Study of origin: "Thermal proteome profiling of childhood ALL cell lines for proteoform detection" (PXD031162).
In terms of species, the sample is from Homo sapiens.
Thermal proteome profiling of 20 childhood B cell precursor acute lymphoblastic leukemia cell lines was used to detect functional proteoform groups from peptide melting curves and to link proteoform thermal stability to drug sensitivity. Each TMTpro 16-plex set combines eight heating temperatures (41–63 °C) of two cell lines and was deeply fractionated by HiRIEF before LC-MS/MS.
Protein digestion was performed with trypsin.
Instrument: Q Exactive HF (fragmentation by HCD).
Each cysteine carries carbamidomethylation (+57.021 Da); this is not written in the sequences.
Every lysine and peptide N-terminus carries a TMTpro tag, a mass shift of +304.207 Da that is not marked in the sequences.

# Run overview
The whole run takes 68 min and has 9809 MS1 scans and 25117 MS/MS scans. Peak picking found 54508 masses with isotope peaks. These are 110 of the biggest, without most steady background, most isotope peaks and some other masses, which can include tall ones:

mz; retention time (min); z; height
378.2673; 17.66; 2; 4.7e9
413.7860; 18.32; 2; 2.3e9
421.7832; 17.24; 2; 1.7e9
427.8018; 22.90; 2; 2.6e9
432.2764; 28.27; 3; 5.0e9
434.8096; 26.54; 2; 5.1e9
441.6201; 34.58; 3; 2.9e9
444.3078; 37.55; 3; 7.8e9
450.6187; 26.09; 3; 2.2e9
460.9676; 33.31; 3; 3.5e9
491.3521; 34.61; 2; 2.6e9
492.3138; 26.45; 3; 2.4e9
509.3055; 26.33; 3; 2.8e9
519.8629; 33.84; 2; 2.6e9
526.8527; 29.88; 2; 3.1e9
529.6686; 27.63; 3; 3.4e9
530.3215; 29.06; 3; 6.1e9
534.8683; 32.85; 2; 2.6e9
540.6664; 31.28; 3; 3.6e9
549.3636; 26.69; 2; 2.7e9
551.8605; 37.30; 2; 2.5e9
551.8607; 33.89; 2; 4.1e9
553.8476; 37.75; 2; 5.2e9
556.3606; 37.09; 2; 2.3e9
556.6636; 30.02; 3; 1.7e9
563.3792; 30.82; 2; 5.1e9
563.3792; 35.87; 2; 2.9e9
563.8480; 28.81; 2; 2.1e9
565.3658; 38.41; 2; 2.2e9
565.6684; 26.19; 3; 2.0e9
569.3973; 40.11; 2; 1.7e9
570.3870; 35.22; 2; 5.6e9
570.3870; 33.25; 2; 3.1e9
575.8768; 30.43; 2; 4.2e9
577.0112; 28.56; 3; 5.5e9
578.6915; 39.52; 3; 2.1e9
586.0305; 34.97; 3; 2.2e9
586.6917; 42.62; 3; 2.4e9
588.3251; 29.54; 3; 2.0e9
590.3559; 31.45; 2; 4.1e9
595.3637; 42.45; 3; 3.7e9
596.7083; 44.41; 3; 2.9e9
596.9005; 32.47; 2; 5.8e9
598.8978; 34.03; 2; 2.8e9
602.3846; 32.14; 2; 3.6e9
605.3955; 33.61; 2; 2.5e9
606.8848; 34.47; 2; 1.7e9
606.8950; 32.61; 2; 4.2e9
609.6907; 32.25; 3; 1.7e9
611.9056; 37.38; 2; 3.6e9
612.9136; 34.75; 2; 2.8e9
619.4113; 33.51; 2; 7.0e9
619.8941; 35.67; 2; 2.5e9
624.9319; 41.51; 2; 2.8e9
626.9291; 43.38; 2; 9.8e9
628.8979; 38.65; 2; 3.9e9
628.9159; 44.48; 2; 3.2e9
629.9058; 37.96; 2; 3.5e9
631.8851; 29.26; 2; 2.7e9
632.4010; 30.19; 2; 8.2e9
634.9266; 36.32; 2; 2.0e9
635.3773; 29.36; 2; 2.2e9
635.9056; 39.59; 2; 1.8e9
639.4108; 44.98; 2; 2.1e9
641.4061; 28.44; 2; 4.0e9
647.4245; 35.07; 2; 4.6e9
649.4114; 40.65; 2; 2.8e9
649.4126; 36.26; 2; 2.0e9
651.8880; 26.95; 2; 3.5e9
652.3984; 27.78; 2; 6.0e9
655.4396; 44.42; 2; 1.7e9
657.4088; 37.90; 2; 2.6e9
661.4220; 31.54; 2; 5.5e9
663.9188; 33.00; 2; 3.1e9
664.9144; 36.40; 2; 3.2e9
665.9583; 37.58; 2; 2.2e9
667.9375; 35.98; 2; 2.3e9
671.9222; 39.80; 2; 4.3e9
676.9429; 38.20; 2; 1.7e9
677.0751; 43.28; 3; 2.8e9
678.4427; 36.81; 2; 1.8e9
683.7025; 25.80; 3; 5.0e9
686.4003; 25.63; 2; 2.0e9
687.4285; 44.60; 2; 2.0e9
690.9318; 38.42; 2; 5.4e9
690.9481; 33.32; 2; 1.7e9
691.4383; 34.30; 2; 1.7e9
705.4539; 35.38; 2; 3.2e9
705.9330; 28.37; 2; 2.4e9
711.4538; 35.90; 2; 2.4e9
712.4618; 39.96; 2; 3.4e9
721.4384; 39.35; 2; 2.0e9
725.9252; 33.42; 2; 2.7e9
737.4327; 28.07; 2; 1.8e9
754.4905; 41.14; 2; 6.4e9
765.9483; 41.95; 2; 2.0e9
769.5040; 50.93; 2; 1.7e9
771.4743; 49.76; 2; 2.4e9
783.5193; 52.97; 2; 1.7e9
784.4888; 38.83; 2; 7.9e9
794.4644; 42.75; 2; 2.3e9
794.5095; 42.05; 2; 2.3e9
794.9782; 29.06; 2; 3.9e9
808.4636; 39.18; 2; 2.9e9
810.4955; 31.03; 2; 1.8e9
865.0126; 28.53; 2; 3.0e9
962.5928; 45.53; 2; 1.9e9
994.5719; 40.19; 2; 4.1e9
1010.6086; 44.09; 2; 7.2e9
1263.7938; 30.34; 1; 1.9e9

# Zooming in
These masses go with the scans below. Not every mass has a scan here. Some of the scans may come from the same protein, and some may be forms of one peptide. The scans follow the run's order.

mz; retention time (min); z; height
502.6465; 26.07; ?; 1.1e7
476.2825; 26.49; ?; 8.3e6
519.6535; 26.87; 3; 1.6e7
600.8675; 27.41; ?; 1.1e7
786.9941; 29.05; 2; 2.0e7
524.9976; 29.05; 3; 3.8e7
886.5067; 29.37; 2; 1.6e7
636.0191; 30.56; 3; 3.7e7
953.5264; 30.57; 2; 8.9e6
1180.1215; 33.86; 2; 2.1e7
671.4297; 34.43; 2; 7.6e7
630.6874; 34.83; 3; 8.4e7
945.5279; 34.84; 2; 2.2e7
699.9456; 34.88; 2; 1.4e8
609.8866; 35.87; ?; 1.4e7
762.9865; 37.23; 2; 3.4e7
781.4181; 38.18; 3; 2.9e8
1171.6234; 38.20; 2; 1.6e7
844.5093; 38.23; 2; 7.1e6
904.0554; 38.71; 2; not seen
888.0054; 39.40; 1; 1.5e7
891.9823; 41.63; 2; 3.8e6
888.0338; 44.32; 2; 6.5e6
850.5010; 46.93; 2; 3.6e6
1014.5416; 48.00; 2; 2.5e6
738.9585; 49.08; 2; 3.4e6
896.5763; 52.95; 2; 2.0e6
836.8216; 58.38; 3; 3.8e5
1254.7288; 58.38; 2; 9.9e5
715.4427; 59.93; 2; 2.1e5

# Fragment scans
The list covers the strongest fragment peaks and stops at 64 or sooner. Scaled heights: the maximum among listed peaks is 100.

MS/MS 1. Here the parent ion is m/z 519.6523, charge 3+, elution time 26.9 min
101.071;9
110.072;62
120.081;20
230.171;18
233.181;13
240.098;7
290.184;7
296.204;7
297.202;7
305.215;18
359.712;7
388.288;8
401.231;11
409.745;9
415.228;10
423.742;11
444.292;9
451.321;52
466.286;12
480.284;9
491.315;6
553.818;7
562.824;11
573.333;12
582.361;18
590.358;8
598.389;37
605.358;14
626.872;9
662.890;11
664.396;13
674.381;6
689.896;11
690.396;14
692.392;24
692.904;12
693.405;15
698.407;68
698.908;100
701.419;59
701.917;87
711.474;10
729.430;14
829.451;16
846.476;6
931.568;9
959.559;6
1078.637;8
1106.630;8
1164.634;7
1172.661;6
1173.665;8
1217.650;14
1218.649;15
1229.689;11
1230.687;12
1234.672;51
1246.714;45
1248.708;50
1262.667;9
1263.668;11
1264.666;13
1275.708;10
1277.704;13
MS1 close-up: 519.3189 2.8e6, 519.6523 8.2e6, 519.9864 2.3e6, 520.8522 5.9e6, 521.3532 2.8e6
Peak annotations: [(451.321, "y1 +K"), (598.389, "y2 +F"), (711.474, "y3 +L"), (590.358, "b2 +RE"), (359.712, "b3++ +Q"), (846.476, "b4 +Q"), (423.742, "b4++"), (959.559, "b5 +L"), (480.284, "b5++"), (1106.630, "b6 +F"), (553.818, "b6++"), (573.333, "b2-NH3"), (829.451, "b4-NH3"), (415.228, "b4-NH3++"), (931.568, "a5"), (1078.637, "a6"), (101.071, "imm(Q)"), (120.081, "imm(F)"), (305.215, "cleaved tag")]
Suggested sequence: REQQLFK
Match confidence: 0.99
Could also be: none found
From: Importin subunit alpha-7 (KPNA6, O60684)

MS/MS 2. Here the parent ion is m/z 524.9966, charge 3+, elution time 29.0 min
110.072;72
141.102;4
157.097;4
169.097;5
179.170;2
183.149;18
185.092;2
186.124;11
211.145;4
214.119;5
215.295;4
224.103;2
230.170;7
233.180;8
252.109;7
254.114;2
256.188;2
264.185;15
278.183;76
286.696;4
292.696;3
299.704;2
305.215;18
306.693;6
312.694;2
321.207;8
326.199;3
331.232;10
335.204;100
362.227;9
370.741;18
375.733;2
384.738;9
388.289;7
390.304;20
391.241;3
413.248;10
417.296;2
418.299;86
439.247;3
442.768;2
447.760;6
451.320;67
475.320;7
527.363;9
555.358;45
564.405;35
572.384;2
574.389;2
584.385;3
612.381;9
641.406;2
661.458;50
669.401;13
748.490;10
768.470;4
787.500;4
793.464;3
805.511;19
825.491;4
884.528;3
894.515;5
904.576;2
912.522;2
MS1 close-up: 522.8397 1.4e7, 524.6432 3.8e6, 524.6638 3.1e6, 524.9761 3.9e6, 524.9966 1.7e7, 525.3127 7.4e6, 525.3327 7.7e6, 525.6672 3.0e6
Peak annotations: [(451.320, "y1 +K"), (564.405, "y2 +L"), (661.458, "y3 +P"), (331.232, "y3++"), (748.490, "y4 +S"), (805.511, "y5 +G"), (904.576, "y6 +V"), (418.299, "b1 +I"), (555.358, "b2 +H"), (278.183, "b2++"), (669.401, "b3 +N"), (335.204, "b3++"), (768.470, "b4 +V"), (384.738, "b4++"), (825.491, "b5 +G"), (413.248, "b5++"), (912.522, "b6 +S"), (787.500, "y5-H2O"), (326.199, "b3-H2O++"), (375.733, "b4-H2O++"), (894.515, "b6-H2O"), (447.760, "b6-H2O++"), (390.304, "a1"), (527.363, "a2"), (641.406, "a3"), (884.528, "a6"), (157.097, "VG internal"), (183.149, "PL-CO internal"), (185.092, "SP internal"), (186.124, "NV-CO internal"), (211.145, "PL internal"), (214.119, "NV internal"), (252.109, "HN internal"), (110.072, "imm(H)"), (305.215, "cleaved tag")]
Suggested sequence: IHNVGSPLK
Match confidence: 0.99
Could also be: none found
From: DNA mismatch repair protein Msh6 (MSH6, P52701)

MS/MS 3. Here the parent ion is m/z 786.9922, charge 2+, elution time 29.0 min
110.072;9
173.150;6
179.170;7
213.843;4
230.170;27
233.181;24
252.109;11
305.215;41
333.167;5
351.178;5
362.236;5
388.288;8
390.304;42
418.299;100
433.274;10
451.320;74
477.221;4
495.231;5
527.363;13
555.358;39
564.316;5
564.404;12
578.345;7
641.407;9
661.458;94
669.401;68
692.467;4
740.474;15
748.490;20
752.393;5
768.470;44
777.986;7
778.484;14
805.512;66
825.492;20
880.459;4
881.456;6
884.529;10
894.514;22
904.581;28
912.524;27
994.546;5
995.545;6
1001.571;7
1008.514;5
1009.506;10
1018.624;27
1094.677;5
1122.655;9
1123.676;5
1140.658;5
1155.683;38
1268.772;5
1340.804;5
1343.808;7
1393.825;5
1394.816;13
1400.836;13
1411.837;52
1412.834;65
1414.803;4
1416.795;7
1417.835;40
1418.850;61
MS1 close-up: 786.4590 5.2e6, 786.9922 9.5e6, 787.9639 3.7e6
The same neutral mass as scan 2, at another charge and at about the same time. The peaks in common include scan 2's b5, b6, y1, y2, y3, y4, y5 and y6.
Peak annotations: [(451.320, "y1 +K"), (564.404, "y2 +L"), (661.458, "y3 +P"), (748.490, "y4 +S"), (805.512, "y5 +G"), (904.581, "y6 +V"), (1018.624, "y7 +N"), (1155.683, "y8 +H"), (578.345, "y8++"), (418.299, "b1 +I"), (555.358, "b2 +H"), (669.401, "b3 +N"), (768.470, "b4 +V"), (825.492, "b5 +G"), (912.524, "b6 +S"), (1122.655, "b8 +PL"), (894.514, "b6-H2O"), (390.304, "a1"), (527.363, "a2"), (641.407, "a3"), (740.474, "a4"), (884.529, "a6"), (777.986, "prec-H2O++"), (778.484, "prec-NH3++"), (252.109, "HN internal"), (351.178, "HNV internal"), (110.072, "imm(H)"), (305.215, "cleaved tag")]
Suggested sequence: IHNVGSPLK
Match confidence: 0.99
Could also be: none found
From: DNA mismatch repair protein Msh6 (MSH6, P52701)
Probably mixed in: GAMSTQQIK (2+), giving b2 433.274, b3 564.316, y3 692.467, b5 752.393, b6 880.459, b7 1008.514

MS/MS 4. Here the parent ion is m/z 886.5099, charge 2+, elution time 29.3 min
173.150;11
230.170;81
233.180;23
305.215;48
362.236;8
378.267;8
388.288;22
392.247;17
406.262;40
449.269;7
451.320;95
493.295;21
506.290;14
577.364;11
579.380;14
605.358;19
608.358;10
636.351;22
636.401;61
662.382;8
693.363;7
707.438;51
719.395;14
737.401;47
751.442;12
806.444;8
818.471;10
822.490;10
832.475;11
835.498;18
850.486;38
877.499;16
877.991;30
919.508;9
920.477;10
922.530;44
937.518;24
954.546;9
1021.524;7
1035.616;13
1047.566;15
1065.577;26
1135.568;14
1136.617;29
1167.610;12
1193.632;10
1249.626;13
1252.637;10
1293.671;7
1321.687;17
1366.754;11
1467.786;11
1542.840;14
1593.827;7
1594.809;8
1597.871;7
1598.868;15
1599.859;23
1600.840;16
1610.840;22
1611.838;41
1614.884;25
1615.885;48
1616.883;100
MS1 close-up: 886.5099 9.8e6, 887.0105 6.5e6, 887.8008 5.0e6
Peak annotations: [(451.320, "y1 +K"), (579.380, "y2 +Q"), (636.401, "y3 +G"), (707.438, "y4 +A"), (835.498, "y5 +Q"), (922.530, "y6 +S"), (1035.616, "y7 +L"), (1366.754, "y10 +SE(+14.02)T"), (406.262, "b1 +T"), (493.295, "b2 +S"), (636.351, "b3 +E(+14.02)"), (737.401, "b4 +T"), (850.486, "b5 +L"), (937.518, "b6 +S"), (1065.577, "b7 +Q"), (1136.617, "b8 +A"), (1193.632, "b9 +G"), (1321.687, "b10 +Q"), (818.471, "y5-NH3"), (719.395, "b4-H2O"), (832.475, "b5-H2O"), (919.508, "b6-H2O"), (1047.566, "b7-H2O"), (378.267, "a1"), (608.358, "a3"), (822.490, "a5"), (877.499, "prec-H2O++"), (877.991, "prec-NH3++"), (305.215, "cleaved tag")]
Suggested sequence: TSE(+14.02)TLSQAGQK
Match confidence: 0.90
Could also be: none found
From: Tumor protein D52 (TPD52, P55327)

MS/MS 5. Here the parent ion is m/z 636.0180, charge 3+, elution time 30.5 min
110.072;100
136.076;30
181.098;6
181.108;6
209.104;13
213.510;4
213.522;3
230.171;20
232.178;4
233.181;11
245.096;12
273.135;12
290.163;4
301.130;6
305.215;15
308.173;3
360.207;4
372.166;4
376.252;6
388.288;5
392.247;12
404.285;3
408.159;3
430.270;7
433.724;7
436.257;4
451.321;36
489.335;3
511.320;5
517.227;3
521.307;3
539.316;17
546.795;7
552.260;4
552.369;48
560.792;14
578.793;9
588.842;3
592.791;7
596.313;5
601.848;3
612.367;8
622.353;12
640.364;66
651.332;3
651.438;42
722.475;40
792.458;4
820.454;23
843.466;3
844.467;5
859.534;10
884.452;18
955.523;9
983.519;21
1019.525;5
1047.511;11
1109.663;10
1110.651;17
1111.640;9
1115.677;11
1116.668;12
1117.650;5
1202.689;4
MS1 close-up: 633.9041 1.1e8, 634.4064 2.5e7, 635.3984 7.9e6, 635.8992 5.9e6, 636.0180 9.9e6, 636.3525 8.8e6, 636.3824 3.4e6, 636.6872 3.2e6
Peak annotations: [(451.321, "y1 +K"), (552.369, "y2 +T"), (651.438, "y3 +V"), (722.475, "y4 +A"), (859.534, "y5 +H"), (430.270, "y5++"), (392.247, "b1 +S"), (539.316, "b2 +F"), (640.364, "b3 +T"), (884.452, "b5 +PM(+15.99)"), (1047.511, "b6 +Y"), (592.791, "b7++ +H"), (1202.689, "y8-CH4SO"), (521.307, "b2-H2O"), (622.353, "b3-H2O"), (820.454, "b5-CH4SO"), (983.519, "b6-CH4SO"), (511.320, "a2"), (612.367, "a3"), (1019.525, "a6"), (181.108, "HA-CO internal"), (209.104, "HA internal"), (245.096, "PM(+15.99) internal"), (273.135, "YH-CO internal"), (301.130, "YH internal"), (308.173, "HAV internal"), (372.166, "YHA internal"), (408.159, "PM(+15.99)Y internal"), (110.072, "imm(H)"), (136.076, "imm(Y)"), (305.215, "cleaved tag")]
Suggested sequence: SFTPM(+15.99)YHAVTK
Match confidence: 0.99
Could also be: none found
From: Glutathione reductase, mitochondrial (GSR, P00390)

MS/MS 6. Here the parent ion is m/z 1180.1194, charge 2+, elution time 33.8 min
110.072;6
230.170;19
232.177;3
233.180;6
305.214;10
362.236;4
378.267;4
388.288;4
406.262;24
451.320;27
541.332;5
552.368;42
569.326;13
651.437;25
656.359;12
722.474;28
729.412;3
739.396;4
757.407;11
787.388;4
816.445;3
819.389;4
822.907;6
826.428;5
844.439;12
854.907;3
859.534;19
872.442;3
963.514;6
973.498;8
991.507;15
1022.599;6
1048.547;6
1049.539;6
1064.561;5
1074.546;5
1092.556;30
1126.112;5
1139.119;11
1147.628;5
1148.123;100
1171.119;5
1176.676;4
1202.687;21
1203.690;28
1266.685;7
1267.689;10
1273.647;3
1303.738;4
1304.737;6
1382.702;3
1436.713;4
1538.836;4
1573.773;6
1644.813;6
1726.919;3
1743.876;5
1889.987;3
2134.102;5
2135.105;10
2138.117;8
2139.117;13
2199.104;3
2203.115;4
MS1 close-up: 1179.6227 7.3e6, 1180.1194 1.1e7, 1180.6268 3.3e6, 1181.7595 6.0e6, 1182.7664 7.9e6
Peak annotations: [(451.320, "y1 +K"), (552.368, "y2 +T"), (651.437, "y3 +V"), (722.474, "y4 +A"), (859.534, "y5 +H"), (1022.599, "y6 +Y"), (1266.685, "y8 +PM(+15.99)"), (406.262, "b1 +T"), (569.326, "b2 +Y"), (656.359, "b3 +S"), (757.407, "b4 +T"), (844.439, "b5 +S"), (991.507, "b6 +F"), (1092.556, "b7 +T"), (1202.687, "y8-CH4SO"), (1303.738, "y9-CH4SO"), (739.396, "b4-H2O"), (826.428, "b5-H2O"), (973.498, "b6-H2O"), (1074.546, "b7-H2O"), (378.267, "a1"), (541.332, "a2"), (729.412, "a4"), (816.445, "a5"), (963.514, "a6"), (1064.561, "a7"), (1147.628, "prec-CH4SO++"), (110.072, "imm(H)"), (305.214, "cleaved tag"), (1148.123, "prec-CH4SO++ iso1"), (1203.690, "y8-CH4SO iso1"), (1267.689, "y8 iso1"), (1304.737, "y9-CH4SO iso1")]
Suggested sequence: TYSTSFTPM(+15.99)YHAVTK isolated at M+1
Match confidence: 0.99
Could also be: none found
From: Glutathione reductase, mitochondrial (GSR, P00390)

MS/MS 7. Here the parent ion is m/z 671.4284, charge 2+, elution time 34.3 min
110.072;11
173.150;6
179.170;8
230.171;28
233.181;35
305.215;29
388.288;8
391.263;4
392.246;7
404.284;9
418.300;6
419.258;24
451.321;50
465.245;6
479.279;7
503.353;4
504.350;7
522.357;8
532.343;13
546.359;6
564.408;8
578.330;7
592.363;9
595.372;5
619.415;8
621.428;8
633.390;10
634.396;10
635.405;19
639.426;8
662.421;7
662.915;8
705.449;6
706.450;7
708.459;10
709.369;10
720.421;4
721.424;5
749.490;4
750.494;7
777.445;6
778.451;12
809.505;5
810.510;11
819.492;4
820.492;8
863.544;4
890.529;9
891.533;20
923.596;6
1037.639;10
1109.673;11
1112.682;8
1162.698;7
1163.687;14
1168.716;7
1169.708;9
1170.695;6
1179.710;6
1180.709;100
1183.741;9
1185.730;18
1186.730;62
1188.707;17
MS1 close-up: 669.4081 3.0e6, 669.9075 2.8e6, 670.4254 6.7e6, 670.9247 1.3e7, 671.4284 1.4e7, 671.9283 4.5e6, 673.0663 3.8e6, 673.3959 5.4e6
Peak annotations: [(451.321, "y1 +K"), (522.357, "y2 +A"), (749.490, "y4 +LN"), (392.246, "b1 +S"), (479.279, "b2 +S"), (592.363, "b3 +L"), (705.449, "b4 +L"), (819.492, "b5 +N"), (890.529, "b6 +A"), (504.350, "y2-H2O"), (305.215, "cleaved tag"), (706.450, "b4 iso1"), (750.494, "y4 iso1"), (820.492, "b5 iso1"), (891.533, "b6 iso1")]
Suggested sequence: SSLLNAK isolated at M+1
Match confidence: 0.80
Could also be: another sequence or form 0.20
From: Rap guanine nucleotide exchange factor 6 (RAPGEF6, Q8TEU7) (or a close relative), if the peptide is right

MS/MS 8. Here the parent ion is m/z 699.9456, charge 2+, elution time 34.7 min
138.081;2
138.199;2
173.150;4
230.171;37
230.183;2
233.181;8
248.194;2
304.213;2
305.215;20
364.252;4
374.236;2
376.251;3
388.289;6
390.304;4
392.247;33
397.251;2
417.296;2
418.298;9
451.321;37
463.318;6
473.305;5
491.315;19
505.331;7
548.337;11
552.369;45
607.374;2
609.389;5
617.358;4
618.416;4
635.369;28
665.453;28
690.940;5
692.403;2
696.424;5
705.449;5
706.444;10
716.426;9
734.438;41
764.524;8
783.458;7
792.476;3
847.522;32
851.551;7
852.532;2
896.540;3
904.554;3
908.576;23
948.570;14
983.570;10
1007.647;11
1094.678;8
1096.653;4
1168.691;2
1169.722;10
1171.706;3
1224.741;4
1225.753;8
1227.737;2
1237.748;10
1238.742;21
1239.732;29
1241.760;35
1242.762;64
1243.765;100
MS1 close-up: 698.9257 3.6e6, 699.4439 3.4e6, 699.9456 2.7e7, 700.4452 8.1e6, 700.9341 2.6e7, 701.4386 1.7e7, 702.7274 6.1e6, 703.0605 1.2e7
Peak annotations: [(451.321, "y1 +K"), (552.369, "y2 +T"), (665.453, "y3 +I"), (764.524, "y4 +V"), (851.551, "y5 +S"), (908.576, "y6 +G"), (1007.647, "y7 +V"), (392.247, "b1 +S"), (491.315, "b2 +V"), (548.337, "b3 +G"), (635.369, "b4 +S"), (734.438, "b5 +V"), (847.522, "b6 +I"), (948.570, "b7 +T"), (473.305, "b2-H2O"), (617.358, "b4-H2O"), (716.426, "b5-H2O"), (364.252, "a1"), (463.318, "a2"), (607.374, "a4"), (706.444, "a5"), (690.940, "prec-H2O++"), (305.215, "cleaved tag")]
Suggested sequence: SVGSVITK
Match confidence: 0.99
Could also be: none found
From: Tumor protein D52 (TPD52, P55327)

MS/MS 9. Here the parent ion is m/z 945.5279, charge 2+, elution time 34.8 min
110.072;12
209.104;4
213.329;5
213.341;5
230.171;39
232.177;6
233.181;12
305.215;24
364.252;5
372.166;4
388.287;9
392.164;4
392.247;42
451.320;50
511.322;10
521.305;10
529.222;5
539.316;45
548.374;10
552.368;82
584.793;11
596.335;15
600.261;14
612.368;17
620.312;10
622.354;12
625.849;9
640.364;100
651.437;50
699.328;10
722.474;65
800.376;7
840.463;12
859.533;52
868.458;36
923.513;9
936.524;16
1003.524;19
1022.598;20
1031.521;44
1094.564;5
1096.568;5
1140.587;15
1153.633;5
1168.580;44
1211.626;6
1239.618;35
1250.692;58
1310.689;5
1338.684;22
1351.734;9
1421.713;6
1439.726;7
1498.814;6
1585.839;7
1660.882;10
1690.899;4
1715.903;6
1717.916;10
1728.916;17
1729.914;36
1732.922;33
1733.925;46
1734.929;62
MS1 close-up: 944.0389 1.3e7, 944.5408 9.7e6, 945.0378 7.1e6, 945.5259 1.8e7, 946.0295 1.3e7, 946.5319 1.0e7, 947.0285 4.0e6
Relative to scan 5, the neutral mass is about 15.99 Da lighter. The peaks in common include that scan's b1, b2, b3, y1, y2, y3, y4 and y5. Shifted by that mass, divided by the ion's charge: scan 5's b5 to 868.458, b6 to 1031.521, b7++ to 584.793.
Peak annotations: [(451.320, "y1 +K"), (552.368, "y2 +T"), (651.437, "y3 +V"), (722.474, "y4 +A"), (859.533, "y5 +H"), (1022.598, "y6 +Y"), (1153.633, "y7 +M"), (1250.692, "y8 +P"), (625.849, "y8++"), (1351.734, "y9 +T"), (1498.814, "y10 +F"), (392.247, "b1 +S"), (539.316, "b2 +F"), (640.364, "b3 +T"), (868.458, "b5 +PM"), (1031.521, "b6 +Y"), (1168.580, "b7 +H"), (584.793, "b7++"), (1239.618, "b8 +A"), (620.312, "b8++"), (1338.684, "b9 +V"), (1439.726, "b10 +T"), (521.305, "b2-H2O"), (622.354, "b3-H2O"), (1421.713, "b10-H2O"), (364.252, "a1"), (511.322, "a2"), (612.368, "a3"), (840.463, "a5"), (1003.524, "a6"), (1140.587, "a7"), (1211.626, "a8"), (1310.689, "a9"), (936.524, "prec-H2O++"), (209.104, "HA internal"), (372.166, "YHA internal"), (392.164, "PMY internal"), (529.222, "PMYH internal"), (600.261, "PMYHA internal"), (699.328, "PMYHAV internal"), (110.072, "imm(H)"), (305.215, "cleaved tag")]
Suggested sequence: SFTPMYHAVTK
Match confidence: 0.99
Could also be: none found
From: Glutathione reductase, mitochondrial (GSR, P00390)

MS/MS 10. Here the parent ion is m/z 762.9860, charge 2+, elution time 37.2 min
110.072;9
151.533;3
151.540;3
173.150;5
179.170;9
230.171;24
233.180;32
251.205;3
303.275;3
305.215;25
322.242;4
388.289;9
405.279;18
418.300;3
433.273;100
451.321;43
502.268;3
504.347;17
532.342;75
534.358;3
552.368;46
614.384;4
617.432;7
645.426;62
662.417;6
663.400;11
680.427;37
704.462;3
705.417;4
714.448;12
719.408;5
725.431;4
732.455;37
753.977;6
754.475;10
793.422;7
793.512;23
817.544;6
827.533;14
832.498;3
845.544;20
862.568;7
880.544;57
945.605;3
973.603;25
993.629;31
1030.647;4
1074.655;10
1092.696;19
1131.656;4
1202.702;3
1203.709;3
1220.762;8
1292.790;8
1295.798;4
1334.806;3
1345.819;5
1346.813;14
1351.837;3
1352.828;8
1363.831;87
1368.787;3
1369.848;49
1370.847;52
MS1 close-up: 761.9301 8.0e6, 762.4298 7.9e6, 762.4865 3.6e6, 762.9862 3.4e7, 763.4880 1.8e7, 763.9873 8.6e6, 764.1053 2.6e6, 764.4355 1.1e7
Peak annotations: [(451.321, "y1 +K"), (552.368, "y2 +T"), (680.427, "y3 +Q"), (793.512, "y4 +L"), (880.544, "y5 +S"), (993.629, "y6 +I"), (1092.696, "y7 +V"), (433.273, "b1 +Q"), (532.342, "b2 +V"), (645.426, "b3 +I"), (732.455, "b4 +S"), (845.544, "b5 +L"), (973.603, "b6 +Q"), (1074.655, "b7 +T"), (534.358, "y2-H2O"), (662.417, "y3-H2O"), (663.400, "y3-NH3"), (714.448, "b4-H2O"), (827.533, "b5-H2O"), (405.279, "a1"), (504.347, "a2"), (617.432, "a3"), (704.462, "a4"), (817.544, "a5"), (945.605, "a6"), (753.977, "prec-H2O++"), (754.475, "prec-NH3++"), (305.215, "cleaved tag")]
Suggested sequence: QVISLQTK
Match confidence: 0.99
Could also be: none found
From: DNA mismatch repair protein Msh6 (MSH6, P52701)

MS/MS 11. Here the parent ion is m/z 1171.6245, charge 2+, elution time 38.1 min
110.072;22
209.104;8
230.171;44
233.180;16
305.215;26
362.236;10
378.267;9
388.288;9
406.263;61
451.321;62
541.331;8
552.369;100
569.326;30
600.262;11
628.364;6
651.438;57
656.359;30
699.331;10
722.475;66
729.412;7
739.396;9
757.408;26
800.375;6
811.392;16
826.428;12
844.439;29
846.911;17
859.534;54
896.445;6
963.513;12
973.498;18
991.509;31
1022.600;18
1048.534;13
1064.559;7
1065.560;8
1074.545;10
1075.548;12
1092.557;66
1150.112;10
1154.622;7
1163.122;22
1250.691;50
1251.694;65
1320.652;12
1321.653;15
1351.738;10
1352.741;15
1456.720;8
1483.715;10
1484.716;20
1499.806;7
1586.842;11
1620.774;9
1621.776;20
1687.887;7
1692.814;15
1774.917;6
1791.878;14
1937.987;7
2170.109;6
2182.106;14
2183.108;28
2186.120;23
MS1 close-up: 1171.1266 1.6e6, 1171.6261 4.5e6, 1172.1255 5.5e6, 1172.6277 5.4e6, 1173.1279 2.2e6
Against scan 9, the neutral mass is about 452.19 Da heavier. Shared peaks include scan 9's y1, y2, y3, y4, y5, y6, y8 and y9. Moved by the same mass: that scan's b1 to 844.439 (b5 here), b2 to 991.509 (b6 here), b3 to 1092.557 (b7 here), b5 to 1320.652 (b9 here), b6 to 1483.715 (b10 here).
Peak annotations: [(451.321, "y1 +K"), (552.369, "y2 +T"), (651.438, "y3 +V"), (722.475, "y4 +A"), (859.534, "y5 +H"), (1022.600, "y6 +Y"), (1250.691, "y8 +PM"), (1351.738, "y9 +T"), (406.263, "b1 +T"), (569.326, "b2 +Y"), (656.359, "b3 +S"), (757.408, "b4 +T"), (844.439, "b5 +S"), (991.509, "b6 +F"), (1092.557, "b7 +T"), (1320.652, "b9 +PM"), (1483.715, "b10 +Y"), (1620.774, "b11 +H"), (739.396, "b4-H2O"), (826.428, "b5-H2O"), (973.498, "b6-H2O"), (1074.545, "b7-H2O"), (378.267, "a1"), (541.331, "a2"), (628.364, "a3"), (729.412, "a4"), (963.513, "a6"), (1064.559, "a7"), (209.104, "HA internal"), (600.262, "PMYHA internal"), (699.331, "PMYHAV internal"), (110.072, "imm(H)"), (305.215, "cleaved tag"), (1065.560, "a7 iso1"), (1075.548, "b7-H2O iso1"), (1251.694, "y8 iso1"), (1321.653, "b9 iso1"), (1352.741, "y9 iso1")]
Suggested sequence: TYSTSFTPMYHAVTK
Match confidence: 0.99
Could also be: none found
From: Glutathione reductase, mitochondrial (GSR, P00390)

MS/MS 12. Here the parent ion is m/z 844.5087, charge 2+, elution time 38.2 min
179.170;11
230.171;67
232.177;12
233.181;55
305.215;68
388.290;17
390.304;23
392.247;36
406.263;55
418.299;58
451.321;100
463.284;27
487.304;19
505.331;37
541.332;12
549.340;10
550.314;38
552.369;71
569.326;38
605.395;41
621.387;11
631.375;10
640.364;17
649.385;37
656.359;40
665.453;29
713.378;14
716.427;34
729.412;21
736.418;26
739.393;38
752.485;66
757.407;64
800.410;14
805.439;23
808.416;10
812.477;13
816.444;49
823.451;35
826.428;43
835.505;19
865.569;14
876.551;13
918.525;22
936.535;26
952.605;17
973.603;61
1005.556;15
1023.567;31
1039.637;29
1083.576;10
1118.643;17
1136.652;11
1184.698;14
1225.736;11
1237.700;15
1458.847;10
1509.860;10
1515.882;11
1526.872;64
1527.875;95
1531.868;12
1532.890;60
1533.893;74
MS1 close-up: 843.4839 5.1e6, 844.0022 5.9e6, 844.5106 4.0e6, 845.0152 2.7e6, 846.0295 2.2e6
Peak annotations: [(451.321, "y1 +K"), (552.369, "y2 +T"), (665.453, "y3 +L"), (752.485, "y4 +S"), (865.569, "y5 +I"), (952.605, "y6 +S"), (1039.637, "y7 +S"), (1225.736, "y9 +SV"), (392.247, "b1 +S"), (463.284, "b2 +A"), (550.314, "b3 +S"), (649.385, "b4 +V"), (736.418, "b5 +S"), (823.451, "b6 +S"), (936.535, "b7 +I"), (1023.567, "b8 +S"), (1136.652, "b9 +L"), (1237.700, "b10 +T"), (631.375, "b4-H2O"), (805.439, "b6-H2O"), (918.525, "b7-H2O"), (1005.556, "b8-H2O"), (1118.643, "b9-H2O"), (621.387, "a4"), (835.505, "prec-H2O++"), (305.215, "cleaved tag")]
Suggested sequence: SASVSSISLTK
Match confidence: 0.99
Could also be: none found
From: Son of sevenless homolog 1 (SOS1, Q07889)

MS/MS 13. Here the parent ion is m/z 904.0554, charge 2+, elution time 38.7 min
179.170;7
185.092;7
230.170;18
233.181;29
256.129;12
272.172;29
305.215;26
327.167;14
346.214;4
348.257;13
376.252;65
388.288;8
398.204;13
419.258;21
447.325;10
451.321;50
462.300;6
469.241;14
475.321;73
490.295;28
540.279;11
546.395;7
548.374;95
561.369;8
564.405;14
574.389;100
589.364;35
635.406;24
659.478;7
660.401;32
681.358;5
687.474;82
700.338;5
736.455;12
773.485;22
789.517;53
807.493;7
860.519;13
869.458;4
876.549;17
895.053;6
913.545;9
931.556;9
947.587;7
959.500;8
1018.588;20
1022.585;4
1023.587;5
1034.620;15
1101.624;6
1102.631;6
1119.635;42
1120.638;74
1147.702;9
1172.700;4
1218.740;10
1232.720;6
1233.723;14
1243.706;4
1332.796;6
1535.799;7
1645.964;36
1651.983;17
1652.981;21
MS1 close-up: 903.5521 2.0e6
Peak annotations: [(451.321, "y1 +K"), (564.405, "y2 +L"), (789.517, "y4 +PQ"), (876.549, "y5 +S"), (947.587, "y6 +A"), (1034.620, "y7 +S"), (1147.702, "y8 +L"), (1218.740, "y9 +A"), (419.258, "b1 +N"), (490.295, "b2 +A"), (589.364, "b3 +V"), (660.401, "b4 +A"), (773.485, "b5 +L"), (860.519, "b6 +S"), (931.556, "b7 +A"), (1018.588, "b8 +S"), (1243.706, "b10 +PQ"), (546.395, "y2-H2O"), (913.545, "b7-H2O"), (462.300, "a2"), (561.369, "a3"), (895.053, "prec-H2O++"), (256.129, "ASP internal"), (305.215, "cleaved tag")]
Suggested sequence: NAVALSASPQLK
Match confidence: 0.99
Could also be: none found
From: DNA topoisomerase 2-binding protein 1 (TOPBP1, Q92547)

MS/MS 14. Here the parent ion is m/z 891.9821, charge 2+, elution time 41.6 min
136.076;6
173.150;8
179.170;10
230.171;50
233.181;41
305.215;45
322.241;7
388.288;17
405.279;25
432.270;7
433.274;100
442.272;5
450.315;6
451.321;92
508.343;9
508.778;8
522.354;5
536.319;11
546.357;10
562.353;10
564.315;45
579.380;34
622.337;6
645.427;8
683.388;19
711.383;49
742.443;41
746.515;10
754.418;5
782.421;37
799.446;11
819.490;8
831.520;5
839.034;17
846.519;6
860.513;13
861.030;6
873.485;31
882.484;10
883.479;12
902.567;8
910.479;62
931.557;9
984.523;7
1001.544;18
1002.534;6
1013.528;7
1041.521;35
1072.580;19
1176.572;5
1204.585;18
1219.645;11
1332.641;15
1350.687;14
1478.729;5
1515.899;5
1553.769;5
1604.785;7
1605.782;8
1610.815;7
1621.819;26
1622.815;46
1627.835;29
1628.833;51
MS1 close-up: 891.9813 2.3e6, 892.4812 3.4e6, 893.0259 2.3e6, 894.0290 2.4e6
Peak annotations: [(451.321, "y1 +K"), (579.380, "y2 +Q"), (742.443, "y3 +Y"), (873.485, "y4 +M"), (1001.544, "y5 +Q"), (1072.580, "y6 +A"), (1219.645, "y7 +F"), (1350.687, "y8 +M"), (433.274, "b1 +Q"), (564.315, "b2 +M"), (711.383, "b3 +F"), (782.421, "b4 +A"), (910.479, "b5 +Q"), (1041.521, "b6 +M"), (1204.585, "b7 +Y"), (1332.641, "b8 +Q"), (562.353, "y2-NH3"), (984.523, "y5-NH3"), (405.279, "a1"), (536.319, "a2"), (683.388, "a3"), (882.484, "a5"), (1013.528, "a6"), (136.076, "imm(Y)"), (305.215, "cleaved tag")]
Suggested sequence: QMFAQMYQK
Match confidence: 0.99
Could also be: none found
From: Annexin A7 (ANXA7, P20073)

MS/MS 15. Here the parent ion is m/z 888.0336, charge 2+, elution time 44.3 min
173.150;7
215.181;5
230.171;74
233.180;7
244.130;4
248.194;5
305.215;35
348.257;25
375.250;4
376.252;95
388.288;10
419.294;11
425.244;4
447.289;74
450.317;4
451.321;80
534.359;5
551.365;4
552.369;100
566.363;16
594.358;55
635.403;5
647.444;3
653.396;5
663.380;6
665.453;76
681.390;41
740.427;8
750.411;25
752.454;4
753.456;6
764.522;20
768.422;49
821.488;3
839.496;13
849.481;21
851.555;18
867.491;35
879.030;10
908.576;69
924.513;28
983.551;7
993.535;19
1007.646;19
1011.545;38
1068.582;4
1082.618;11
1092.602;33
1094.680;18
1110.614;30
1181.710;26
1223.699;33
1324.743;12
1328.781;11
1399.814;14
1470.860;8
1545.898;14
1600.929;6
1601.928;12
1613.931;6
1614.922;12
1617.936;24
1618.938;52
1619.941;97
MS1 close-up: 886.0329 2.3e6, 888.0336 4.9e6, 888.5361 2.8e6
Against scan 8, this peptide measures about 376.18 Da heavier. Recurring here: that scan's y1, y2, y3, y4, y5, y6 and y7. Shifted by that mass: scan 8's b1 to 768.422 (b5 here), b2 to 867.491 (b6 here), b3 to 924.513 (b7 here), b4 to 1011.545 (b8 here), b5 to 1110.614 (b9 here).
Peak annotations: [(451.321, "y1 +K"), (552.369, "y2 +T"), (665.453, "y3 +I"), (764.522, "y4 +V"), (851.555, "y5 +S"), (908.576, "y6 +G"), (1007.646, "y7 +V"), (1094.680, "y8 +S"), (1181.710, "y9 +S"), (1328.781, "y10 +F"), (1399.814, "y11 +A"), (376.252, "b1 +A"), (447.289, "b2 +A"), (594.358, "b3 +F"), (681.390, "b4 +S"), (768.422, "b5 +S"), (867.491, "b6 +V"), (924.513, "b7 +G"), (1011.545, "b8 +S"), (1110.614, "b9 +V"), (1223.699, "b10 +I"), (1324.743, "b11 +T"), (534.359, "y2-H2O"), (647.444, "y3-H2O"), (663.380, "b4-H2O"), (750.411, "b5-H2O"), (849.481, "b6-H2O"), (993.535, "b8-H2O"), (1092.602, "b9-H2O"), (348.257, "a1"), (419.294, "a2"), (566.363, "a3"), (653.396, "a4"), (740.427, "a5"), (839.496, "a6"), (983.551, "a8"), (1082.618, "a9"), (879.030, "prec-H2O++"), (244.130, "SVG internal"), (305.215, "cleaved tag")]
Suggested sequence: AAFSSVGSVITK
Match confidence: 0.99
Could also be: none found
From: Tumor protein D52 (TPD52, P55327)

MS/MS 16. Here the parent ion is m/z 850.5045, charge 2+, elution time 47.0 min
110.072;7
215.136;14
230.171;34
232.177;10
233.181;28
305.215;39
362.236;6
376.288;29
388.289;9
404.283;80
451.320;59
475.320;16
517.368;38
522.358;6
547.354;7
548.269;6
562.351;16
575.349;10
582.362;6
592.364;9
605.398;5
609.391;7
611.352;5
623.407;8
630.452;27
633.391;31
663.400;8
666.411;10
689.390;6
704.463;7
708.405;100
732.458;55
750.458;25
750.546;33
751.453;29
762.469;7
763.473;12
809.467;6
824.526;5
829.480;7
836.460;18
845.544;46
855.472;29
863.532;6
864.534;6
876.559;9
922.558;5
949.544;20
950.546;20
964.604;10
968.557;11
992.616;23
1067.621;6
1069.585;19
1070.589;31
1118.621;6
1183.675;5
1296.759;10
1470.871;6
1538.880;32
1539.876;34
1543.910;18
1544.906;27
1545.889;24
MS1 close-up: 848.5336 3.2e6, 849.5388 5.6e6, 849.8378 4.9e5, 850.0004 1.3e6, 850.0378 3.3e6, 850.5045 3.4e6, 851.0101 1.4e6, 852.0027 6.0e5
Peak annotations: [(451.320, "y1 +K"), (611.352, "y2 +C"), (708.405, "y3 +P"), (855.472, "y4 +F"), (968.557, "y5 +L"), (1067.621, "y6 +V"), (404.283, "b1 +V"), (475.320, "b2 +A"), (562.351, "b3 +S"), (633.391, "b4 +A"), (732.458, "b5 +V"), (845.544, "b6 +L"), (992.616, "b7 +F"), (376.288, "a1"), (605.398, "a4"), (704.463, "a5"), (305.215, "cleaved tag")]
Suggested sequence: VASAVLFPCK
Match confidence: 0.99
Could also be: none found
From: E3 ubiquitin-protein ligase SIAH2 (SIAH2, O43255)
Probably mixed in: VSTAVLSITAK (2+), giving y2 522.358, b3 592.364, y3 623.407, b4 663.400, b5 762.469

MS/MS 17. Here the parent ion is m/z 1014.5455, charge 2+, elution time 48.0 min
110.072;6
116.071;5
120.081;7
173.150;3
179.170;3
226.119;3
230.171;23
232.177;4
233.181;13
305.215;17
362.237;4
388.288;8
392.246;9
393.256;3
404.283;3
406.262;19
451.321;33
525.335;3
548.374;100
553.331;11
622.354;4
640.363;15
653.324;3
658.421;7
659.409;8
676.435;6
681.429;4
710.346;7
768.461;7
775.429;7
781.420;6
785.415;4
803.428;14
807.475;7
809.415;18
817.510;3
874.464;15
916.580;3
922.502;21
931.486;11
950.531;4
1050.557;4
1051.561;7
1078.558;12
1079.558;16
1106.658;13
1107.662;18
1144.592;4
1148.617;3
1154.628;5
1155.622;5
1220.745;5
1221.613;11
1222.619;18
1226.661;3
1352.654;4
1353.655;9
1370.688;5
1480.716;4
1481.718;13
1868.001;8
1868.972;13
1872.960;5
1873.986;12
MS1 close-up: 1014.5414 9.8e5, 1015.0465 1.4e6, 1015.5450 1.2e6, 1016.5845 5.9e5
Peak annotations: [(451.321, "y1 +K"), (548.374, "y2 +P"), (676.435, "y3 +Q"), (807.475, "y4 +M"), (950.531, "y5 +E(+14.02)"), (1154.628, "y7 +GF"), (406.262, "b1 +T"), (553.331, "b2 +F"), (640.363, "b3 +S"), (803.428, "b4 +Y"), (874.464, "b5 +A"), (931.486, "b6 +G"), (1078.558, "b7 +F"), (1221.613, "b8 +E(+14.02)"), (1352.654, "b9 +M"), (1480.716, "b10 +Q"), (658.421, "y3-H2O"), (659.409, "y3-NH3"), (622.354, "b3-H2O"), (785.415, "b4-H2O"), (525.335, "a2"), (775.429, "a4"), (1050.557, "a7"), (226.119, "QP internal"), (120.081, "imm(F)"), (305.215, "cleaved tag"), (1155.622, "y7 iso1")]
Suggested sequence: TFSYAGFE(+14.02)MQPK
Match confidence: 0.90
Could also be: none found
From: T-complex protein 1 subunit eta (CCT7, Q99832)

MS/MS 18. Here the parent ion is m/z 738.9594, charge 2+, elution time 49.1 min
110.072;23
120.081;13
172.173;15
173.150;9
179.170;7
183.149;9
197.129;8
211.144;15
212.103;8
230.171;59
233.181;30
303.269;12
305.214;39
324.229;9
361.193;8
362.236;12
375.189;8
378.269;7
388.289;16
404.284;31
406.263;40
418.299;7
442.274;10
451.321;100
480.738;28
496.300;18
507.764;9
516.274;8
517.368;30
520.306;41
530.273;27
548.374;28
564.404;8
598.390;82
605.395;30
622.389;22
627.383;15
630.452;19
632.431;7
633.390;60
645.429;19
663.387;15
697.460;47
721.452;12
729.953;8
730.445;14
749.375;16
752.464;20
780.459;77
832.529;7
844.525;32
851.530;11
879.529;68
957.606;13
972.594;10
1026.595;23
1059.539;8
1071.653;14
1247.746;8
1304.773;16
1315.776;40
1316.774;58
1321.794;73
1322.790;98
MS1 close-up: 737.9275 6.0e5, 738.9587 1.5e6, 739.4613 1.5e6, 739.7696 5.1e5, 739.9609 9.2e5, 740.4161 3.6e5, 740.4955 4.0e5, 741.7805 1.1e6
Peak annotations: [(451.321, "y1 +K"), (598.390, "y2 +F"), (697.460, "y3 +V"), (844.525, "y4 +F"), (957.606, "y5 +I"), (1071.653, "y6 +N"), (406.263, "b1 +T"), (520.306, "b2 +N"), (633.390, "b3 +I"), (780.459, "b4 +F"), (879.529, "b5 +V"), (1026.595, "b6 +F"), (378.269, "a1"), (605.395, "a3"), (752.464, "a4"), (851.530, "a5"), (729.953, "prec-H2O++"), (730.445, "prec-NH3++"), (120.081, "imm(F)"), (305.214, "cleaved tag")]
Suggested sequence: TNIFVFK
Match confidence: 0.60
Could also be: TNLFVFK 0.40
From: Rap guanine nucleotide exchange factor 6 (RAPGEF6, Q8TEU7) (or a close relative)

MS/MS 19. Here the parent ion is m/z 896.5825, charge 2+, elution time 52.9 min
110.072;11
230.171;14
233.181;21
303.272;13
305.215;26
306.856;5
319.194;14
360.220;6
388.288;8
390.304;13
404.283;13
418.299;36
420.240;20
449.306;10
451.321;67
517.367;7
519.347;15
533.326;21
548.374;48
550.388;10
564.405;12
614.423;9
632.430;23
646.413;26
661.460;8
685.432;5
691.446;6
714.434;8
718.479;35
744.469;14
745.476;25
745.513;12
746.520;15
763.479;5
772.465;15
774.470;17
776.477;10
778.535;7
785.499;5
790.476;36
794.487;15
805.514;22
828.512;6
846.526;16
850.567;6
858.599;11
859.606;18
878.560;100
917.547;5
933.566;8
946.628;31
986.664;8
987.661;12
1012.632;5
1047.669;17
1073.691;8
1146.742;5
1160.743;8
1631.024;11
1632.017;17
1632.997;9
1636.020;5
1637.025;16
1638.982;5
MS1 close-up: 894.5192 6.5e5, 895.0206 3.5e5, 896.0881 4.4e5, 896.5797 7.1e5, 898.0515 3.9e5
Peak annotations: [(451.321, "y1 +K"), (550.388, "y2 +V"), (718.479, "y4 +PA"), (805.514, "y5 +S"), (933.566, "y6 +Q"), (418.299, "b1 +I"), (519.347, "b2 +T"), (632.430, "b3 +L"), (745.513, "b4 +L"), (858.599, "b5 +L"), (986.664, "b6 +Q"), (1073.691, "b7 +S"), (614.423, "b3-H2O"), (390.304, "a1"), (305.215, "cleaved tag"), (746.520, "b4 iso1"), (859.606, "b5 iso1"), (987.661, "b6 iso1")]
Suggested sequence: ITLLLQSPAVK isolated at M+1
Match confidence: 0.90
Could also be: none found
From: E3 ubiquitin-protein ligase HECW1 (HECW1, Q76N89)
Probably mixed in: DLIVTPATILK (2+), giving b2 533.326, y2 564.405, b3 646.413, b4 745.476, y4 778.535, b5 846.526, y6 946.628, y7 1047.669, y8 1146.742

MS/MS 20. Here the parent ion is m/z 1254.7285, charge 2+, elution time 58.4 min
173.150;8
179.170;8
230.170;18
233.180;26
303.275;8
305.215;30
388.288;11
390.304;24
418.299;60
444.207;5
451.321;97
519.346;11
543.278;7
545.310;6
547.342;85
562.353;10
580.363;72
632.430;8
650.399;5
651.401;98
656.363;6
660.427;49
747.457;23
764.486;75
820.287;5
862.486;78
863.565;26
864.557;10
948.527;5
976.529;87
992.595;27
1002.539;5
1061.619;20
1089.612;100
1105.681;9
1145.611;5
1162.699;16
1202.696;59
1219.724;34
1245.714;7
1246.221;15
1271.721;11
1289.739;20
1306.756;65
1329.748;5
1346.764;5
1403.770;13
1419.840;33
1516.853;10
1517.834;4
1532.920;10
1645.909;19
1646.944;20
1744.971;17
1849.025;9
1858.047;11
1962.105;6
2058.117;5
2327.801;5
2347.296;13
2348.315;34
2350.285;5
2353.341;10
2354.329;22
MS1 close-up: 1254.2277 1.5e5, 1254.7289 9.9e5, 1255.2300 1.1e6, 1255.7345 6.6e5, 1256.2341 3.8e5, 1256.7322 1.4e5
Peak annotations: [(451.321, "y1 +K"), (580.363, "y2 +E"), (651.401, "y3 +A"), (764.486, "y4 +L"), (992.595, "y6 +EV"), (1105.681, "y7 +L"), (1162.699, "y8 +G"), (1219.724, "y9 +G"), (1306.756, "y10 +S"), (1419.840, "y11 +I"), (1532.920, "y12 +I"), (1849.025, "y15 +SDN"), (1962.105, "y16 +L"), (418.299, "b1 +L"), (547.342, "b2 +E"), (660.427, "b3 +L"), (747.457, "b4 +S"), (862.486, "b5 +D"), (976.529, "b6 +N"), (1089.612, "b7 +I"), (1202.696, "b8 +I"), (1289.739, "b9 +S"), (1403.770, "b11 +GG"), (1516.853, "b12 +L"), (1645.909, "b13 +E"), (1744.971, "b14 +V"), (1858.047, "b15 +L"), (2058.117, "b17 +AE"), (562.353, "y2-H2O"), (1271.721, "b9-H2O"), (390.304, "a1"), (519.346, "a2"), (632.430, "a3"), (948.527, "a6"), (1061.619, "a7"), (1245.714, "prec-H2O++"), (1246.221, "prec-NH3++"), (305.215, "cleaved tag")]
Suggested sequence: LELSDNIISGGLEVLAEK
Match confidence: 0.99
Could also be: none found
From: Acidic leucine-rich nuclear phosphoprotein 32 family member E (ANP32E, Q9BTT0)

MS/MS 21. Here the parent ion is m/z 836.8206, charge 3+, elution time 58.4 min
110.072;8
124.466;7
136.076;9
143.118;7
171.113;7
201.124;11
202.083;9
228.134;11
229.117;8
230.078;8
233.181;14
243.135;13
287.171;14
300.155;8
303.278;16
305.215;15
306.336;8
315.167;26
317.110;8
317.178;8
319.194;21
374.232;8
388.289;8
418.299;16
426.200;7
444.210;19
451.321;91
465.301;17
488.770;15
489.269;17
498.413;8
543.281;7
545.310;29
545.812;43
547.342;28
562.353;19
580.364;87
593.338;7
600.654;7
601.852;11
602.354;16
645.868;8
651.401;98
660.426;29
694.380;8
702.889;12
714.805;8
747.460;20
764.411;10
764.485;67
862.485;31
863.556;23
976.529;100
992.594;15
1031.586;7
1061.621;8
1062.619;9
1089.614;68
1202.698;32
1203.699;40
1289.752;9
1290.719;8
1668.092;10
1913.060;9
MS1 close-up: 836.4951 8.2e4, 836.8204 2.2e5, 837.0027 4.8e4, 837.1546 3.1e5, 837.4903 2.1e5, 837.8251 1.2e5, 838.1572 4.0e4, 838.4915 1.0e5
The same neutral mass as scan 20, in a different charge state and at about the same time. Shared peaks include scan 20's b6, b7, b8, y1, y2, y3, y4 and y6.
Peak annotations: [(451.321, "y1 +K"), (580.364, "y2 +E"), (651.401, "y3 +A"), (764.485, "y4 +L"), (863.556, "y5 +V"), (992.594, "y6 +E"), (418.299, "b1 +L"), (547.342, "b2 +E"), (660.426, "b3 +L"), (747.460, "b4 +S"), (862.485, "b5 +D"), (976.529, "b6 +N"), (1089.614, "b7 +I"), (1202.698, "b8 +I"), (562.353, "y2-H2O"), (374.232, "y4-NH3++"), (601.852, "y9-NH3++"), (1061.621, "a7"), (143.118, "GL-CO internal"), (171.113, "GL internal"), (201.124, "LS internal"), (202.083, "SGG internal"), (228.134, "NI internal"), (229.117, "EV internal"), (230.078, "DN internal"), (243.135, "EL internal"), (300.155, "GLE internal"), (315.167, "ISGG internal"), (317.110, "SDN internal"), (305.215, "cleaved tag"), (602.354, "y9-NH3++ iso1"), (1062.619, "a7 iso1"), (1203.699, "b8 iso1")]
Suggested sequence: LELSDNIISGGLEVLAEK
Match confidence: 0.99
Could also be: none found
From: Acidic leucine-rich nuclear phosphoprotein 32 family member E (ANP32E, Q9BTT0)

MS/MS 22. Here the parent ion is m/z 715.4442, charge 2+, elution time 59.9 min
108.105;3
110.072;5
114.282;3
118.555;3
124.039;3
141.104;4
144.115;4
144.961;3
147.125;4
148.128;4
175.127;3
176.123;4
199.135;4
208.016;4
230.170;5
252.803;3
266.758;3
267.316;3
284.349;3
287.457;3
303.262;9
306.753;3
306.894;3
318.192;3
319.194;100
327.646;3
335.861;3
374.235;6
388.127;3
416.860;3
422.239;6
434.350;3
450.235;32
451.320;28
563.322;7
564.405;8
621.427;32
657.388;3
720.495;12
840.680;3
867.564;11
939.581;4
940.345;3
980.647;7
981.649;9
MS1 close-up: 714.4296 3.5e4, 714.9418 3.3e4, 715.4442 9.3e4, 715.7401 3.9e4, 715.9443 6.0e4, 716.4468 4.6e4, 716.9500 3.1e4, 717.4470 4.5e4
Peak annotations: nothing assigned
Suggested sequence: no confident match

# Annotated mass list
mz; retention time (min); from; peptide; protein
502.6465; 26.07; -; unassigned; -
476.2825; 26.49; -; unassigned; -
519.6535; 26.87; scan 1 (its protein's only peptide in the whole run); REQQLFK; KPNA6 (rests on one peptide)
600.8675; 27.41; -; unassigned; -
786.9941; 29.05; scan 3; IHNVGSPLK; MSH6
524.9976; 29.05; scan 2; IHNVGSPLK; MSH6
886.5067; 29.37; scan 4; TSE(+14.02)TLSQAGQK; TPD52
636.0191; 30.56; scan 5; SFTPM(+15.99)YHAVTK; GSR
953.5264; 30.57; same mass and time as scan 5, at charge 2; SFTPM(+15.99)YHAVTK; GSR
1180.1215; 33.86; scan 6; TYSTSFTPM(+15.99)YHAVTK isolated at M+1; GSR
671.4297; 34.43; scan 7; SSLLNAK isolated at M+1 (uncertain); RAPGEF6 (or a close relative), if the peptide is right
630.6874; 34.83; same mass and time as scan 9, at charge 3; SFTPMYHAVTK; GSR
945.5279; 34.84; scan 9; SFTPMYHAVTK; GSR
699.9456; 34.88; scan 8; SVGSVITK; TPD52
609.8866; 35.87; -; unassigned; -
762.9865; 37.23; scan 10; QVISLQTK; MSH6
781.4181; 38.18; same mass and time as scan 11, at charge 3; TYSTSFTPMYHAVTK; GSR
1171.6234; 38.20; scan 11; TYSTSFTPMYHAVTK; GSR
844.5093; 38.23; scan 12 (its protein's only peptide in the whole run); SASVSSISLTK; SOS1 (rests on one peptide)
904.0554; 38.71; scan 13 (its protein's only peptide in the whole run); NAVALSASPQLK; TOPBP1 (rests on one peptide)
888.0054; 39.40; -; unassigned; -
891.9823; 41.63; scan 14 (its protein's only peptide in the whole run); QMFAQMYQK; ANXA7 (rests on one peptide)
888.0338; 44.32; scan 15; AAFSSVGSVITK; TPD52
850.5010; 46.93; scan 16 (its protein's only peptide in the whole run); VASAVLFPCK; SIAH2 (rests on one peptide)
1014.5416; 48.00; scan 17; TFSYAGFE(+14.02)MQPK; CCT7
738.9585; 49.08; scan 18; TNIFVFK (I or L uncertain); RAPGEF6 (or a close relative)
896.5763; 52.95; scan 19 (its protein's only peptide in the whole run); ITLLLQSPAVK isolated at M+1; HECW1 (rests on one peptide)
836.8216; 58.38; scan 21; LELSDNIISGGLEVLAEK; ANP32E
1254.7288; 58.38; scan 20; LELSDNIISGGLEVLAEK; ANP32E
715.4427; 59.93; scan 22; unassigned; -

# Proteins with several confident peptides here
- Scans 2, 3 and 10: 2 peptides of DNA mismatch repair protein Msh6 (MSH6, P52701). These scans cover residues 825-833 and 889-896 of its 1360 residues.
- Scans 4, 8 and 15: 3 peptides of Tumor protein D52 (TPD52, P55327). These scans cover residues 139-149 and 152-163 of its 224 residues.
- Scans 5, 6, 9 and 11: 2 peptides of Glutathione reductase, mitochondrial (GSR, P00390). These scans cover residues 442-456 of its 522 residues.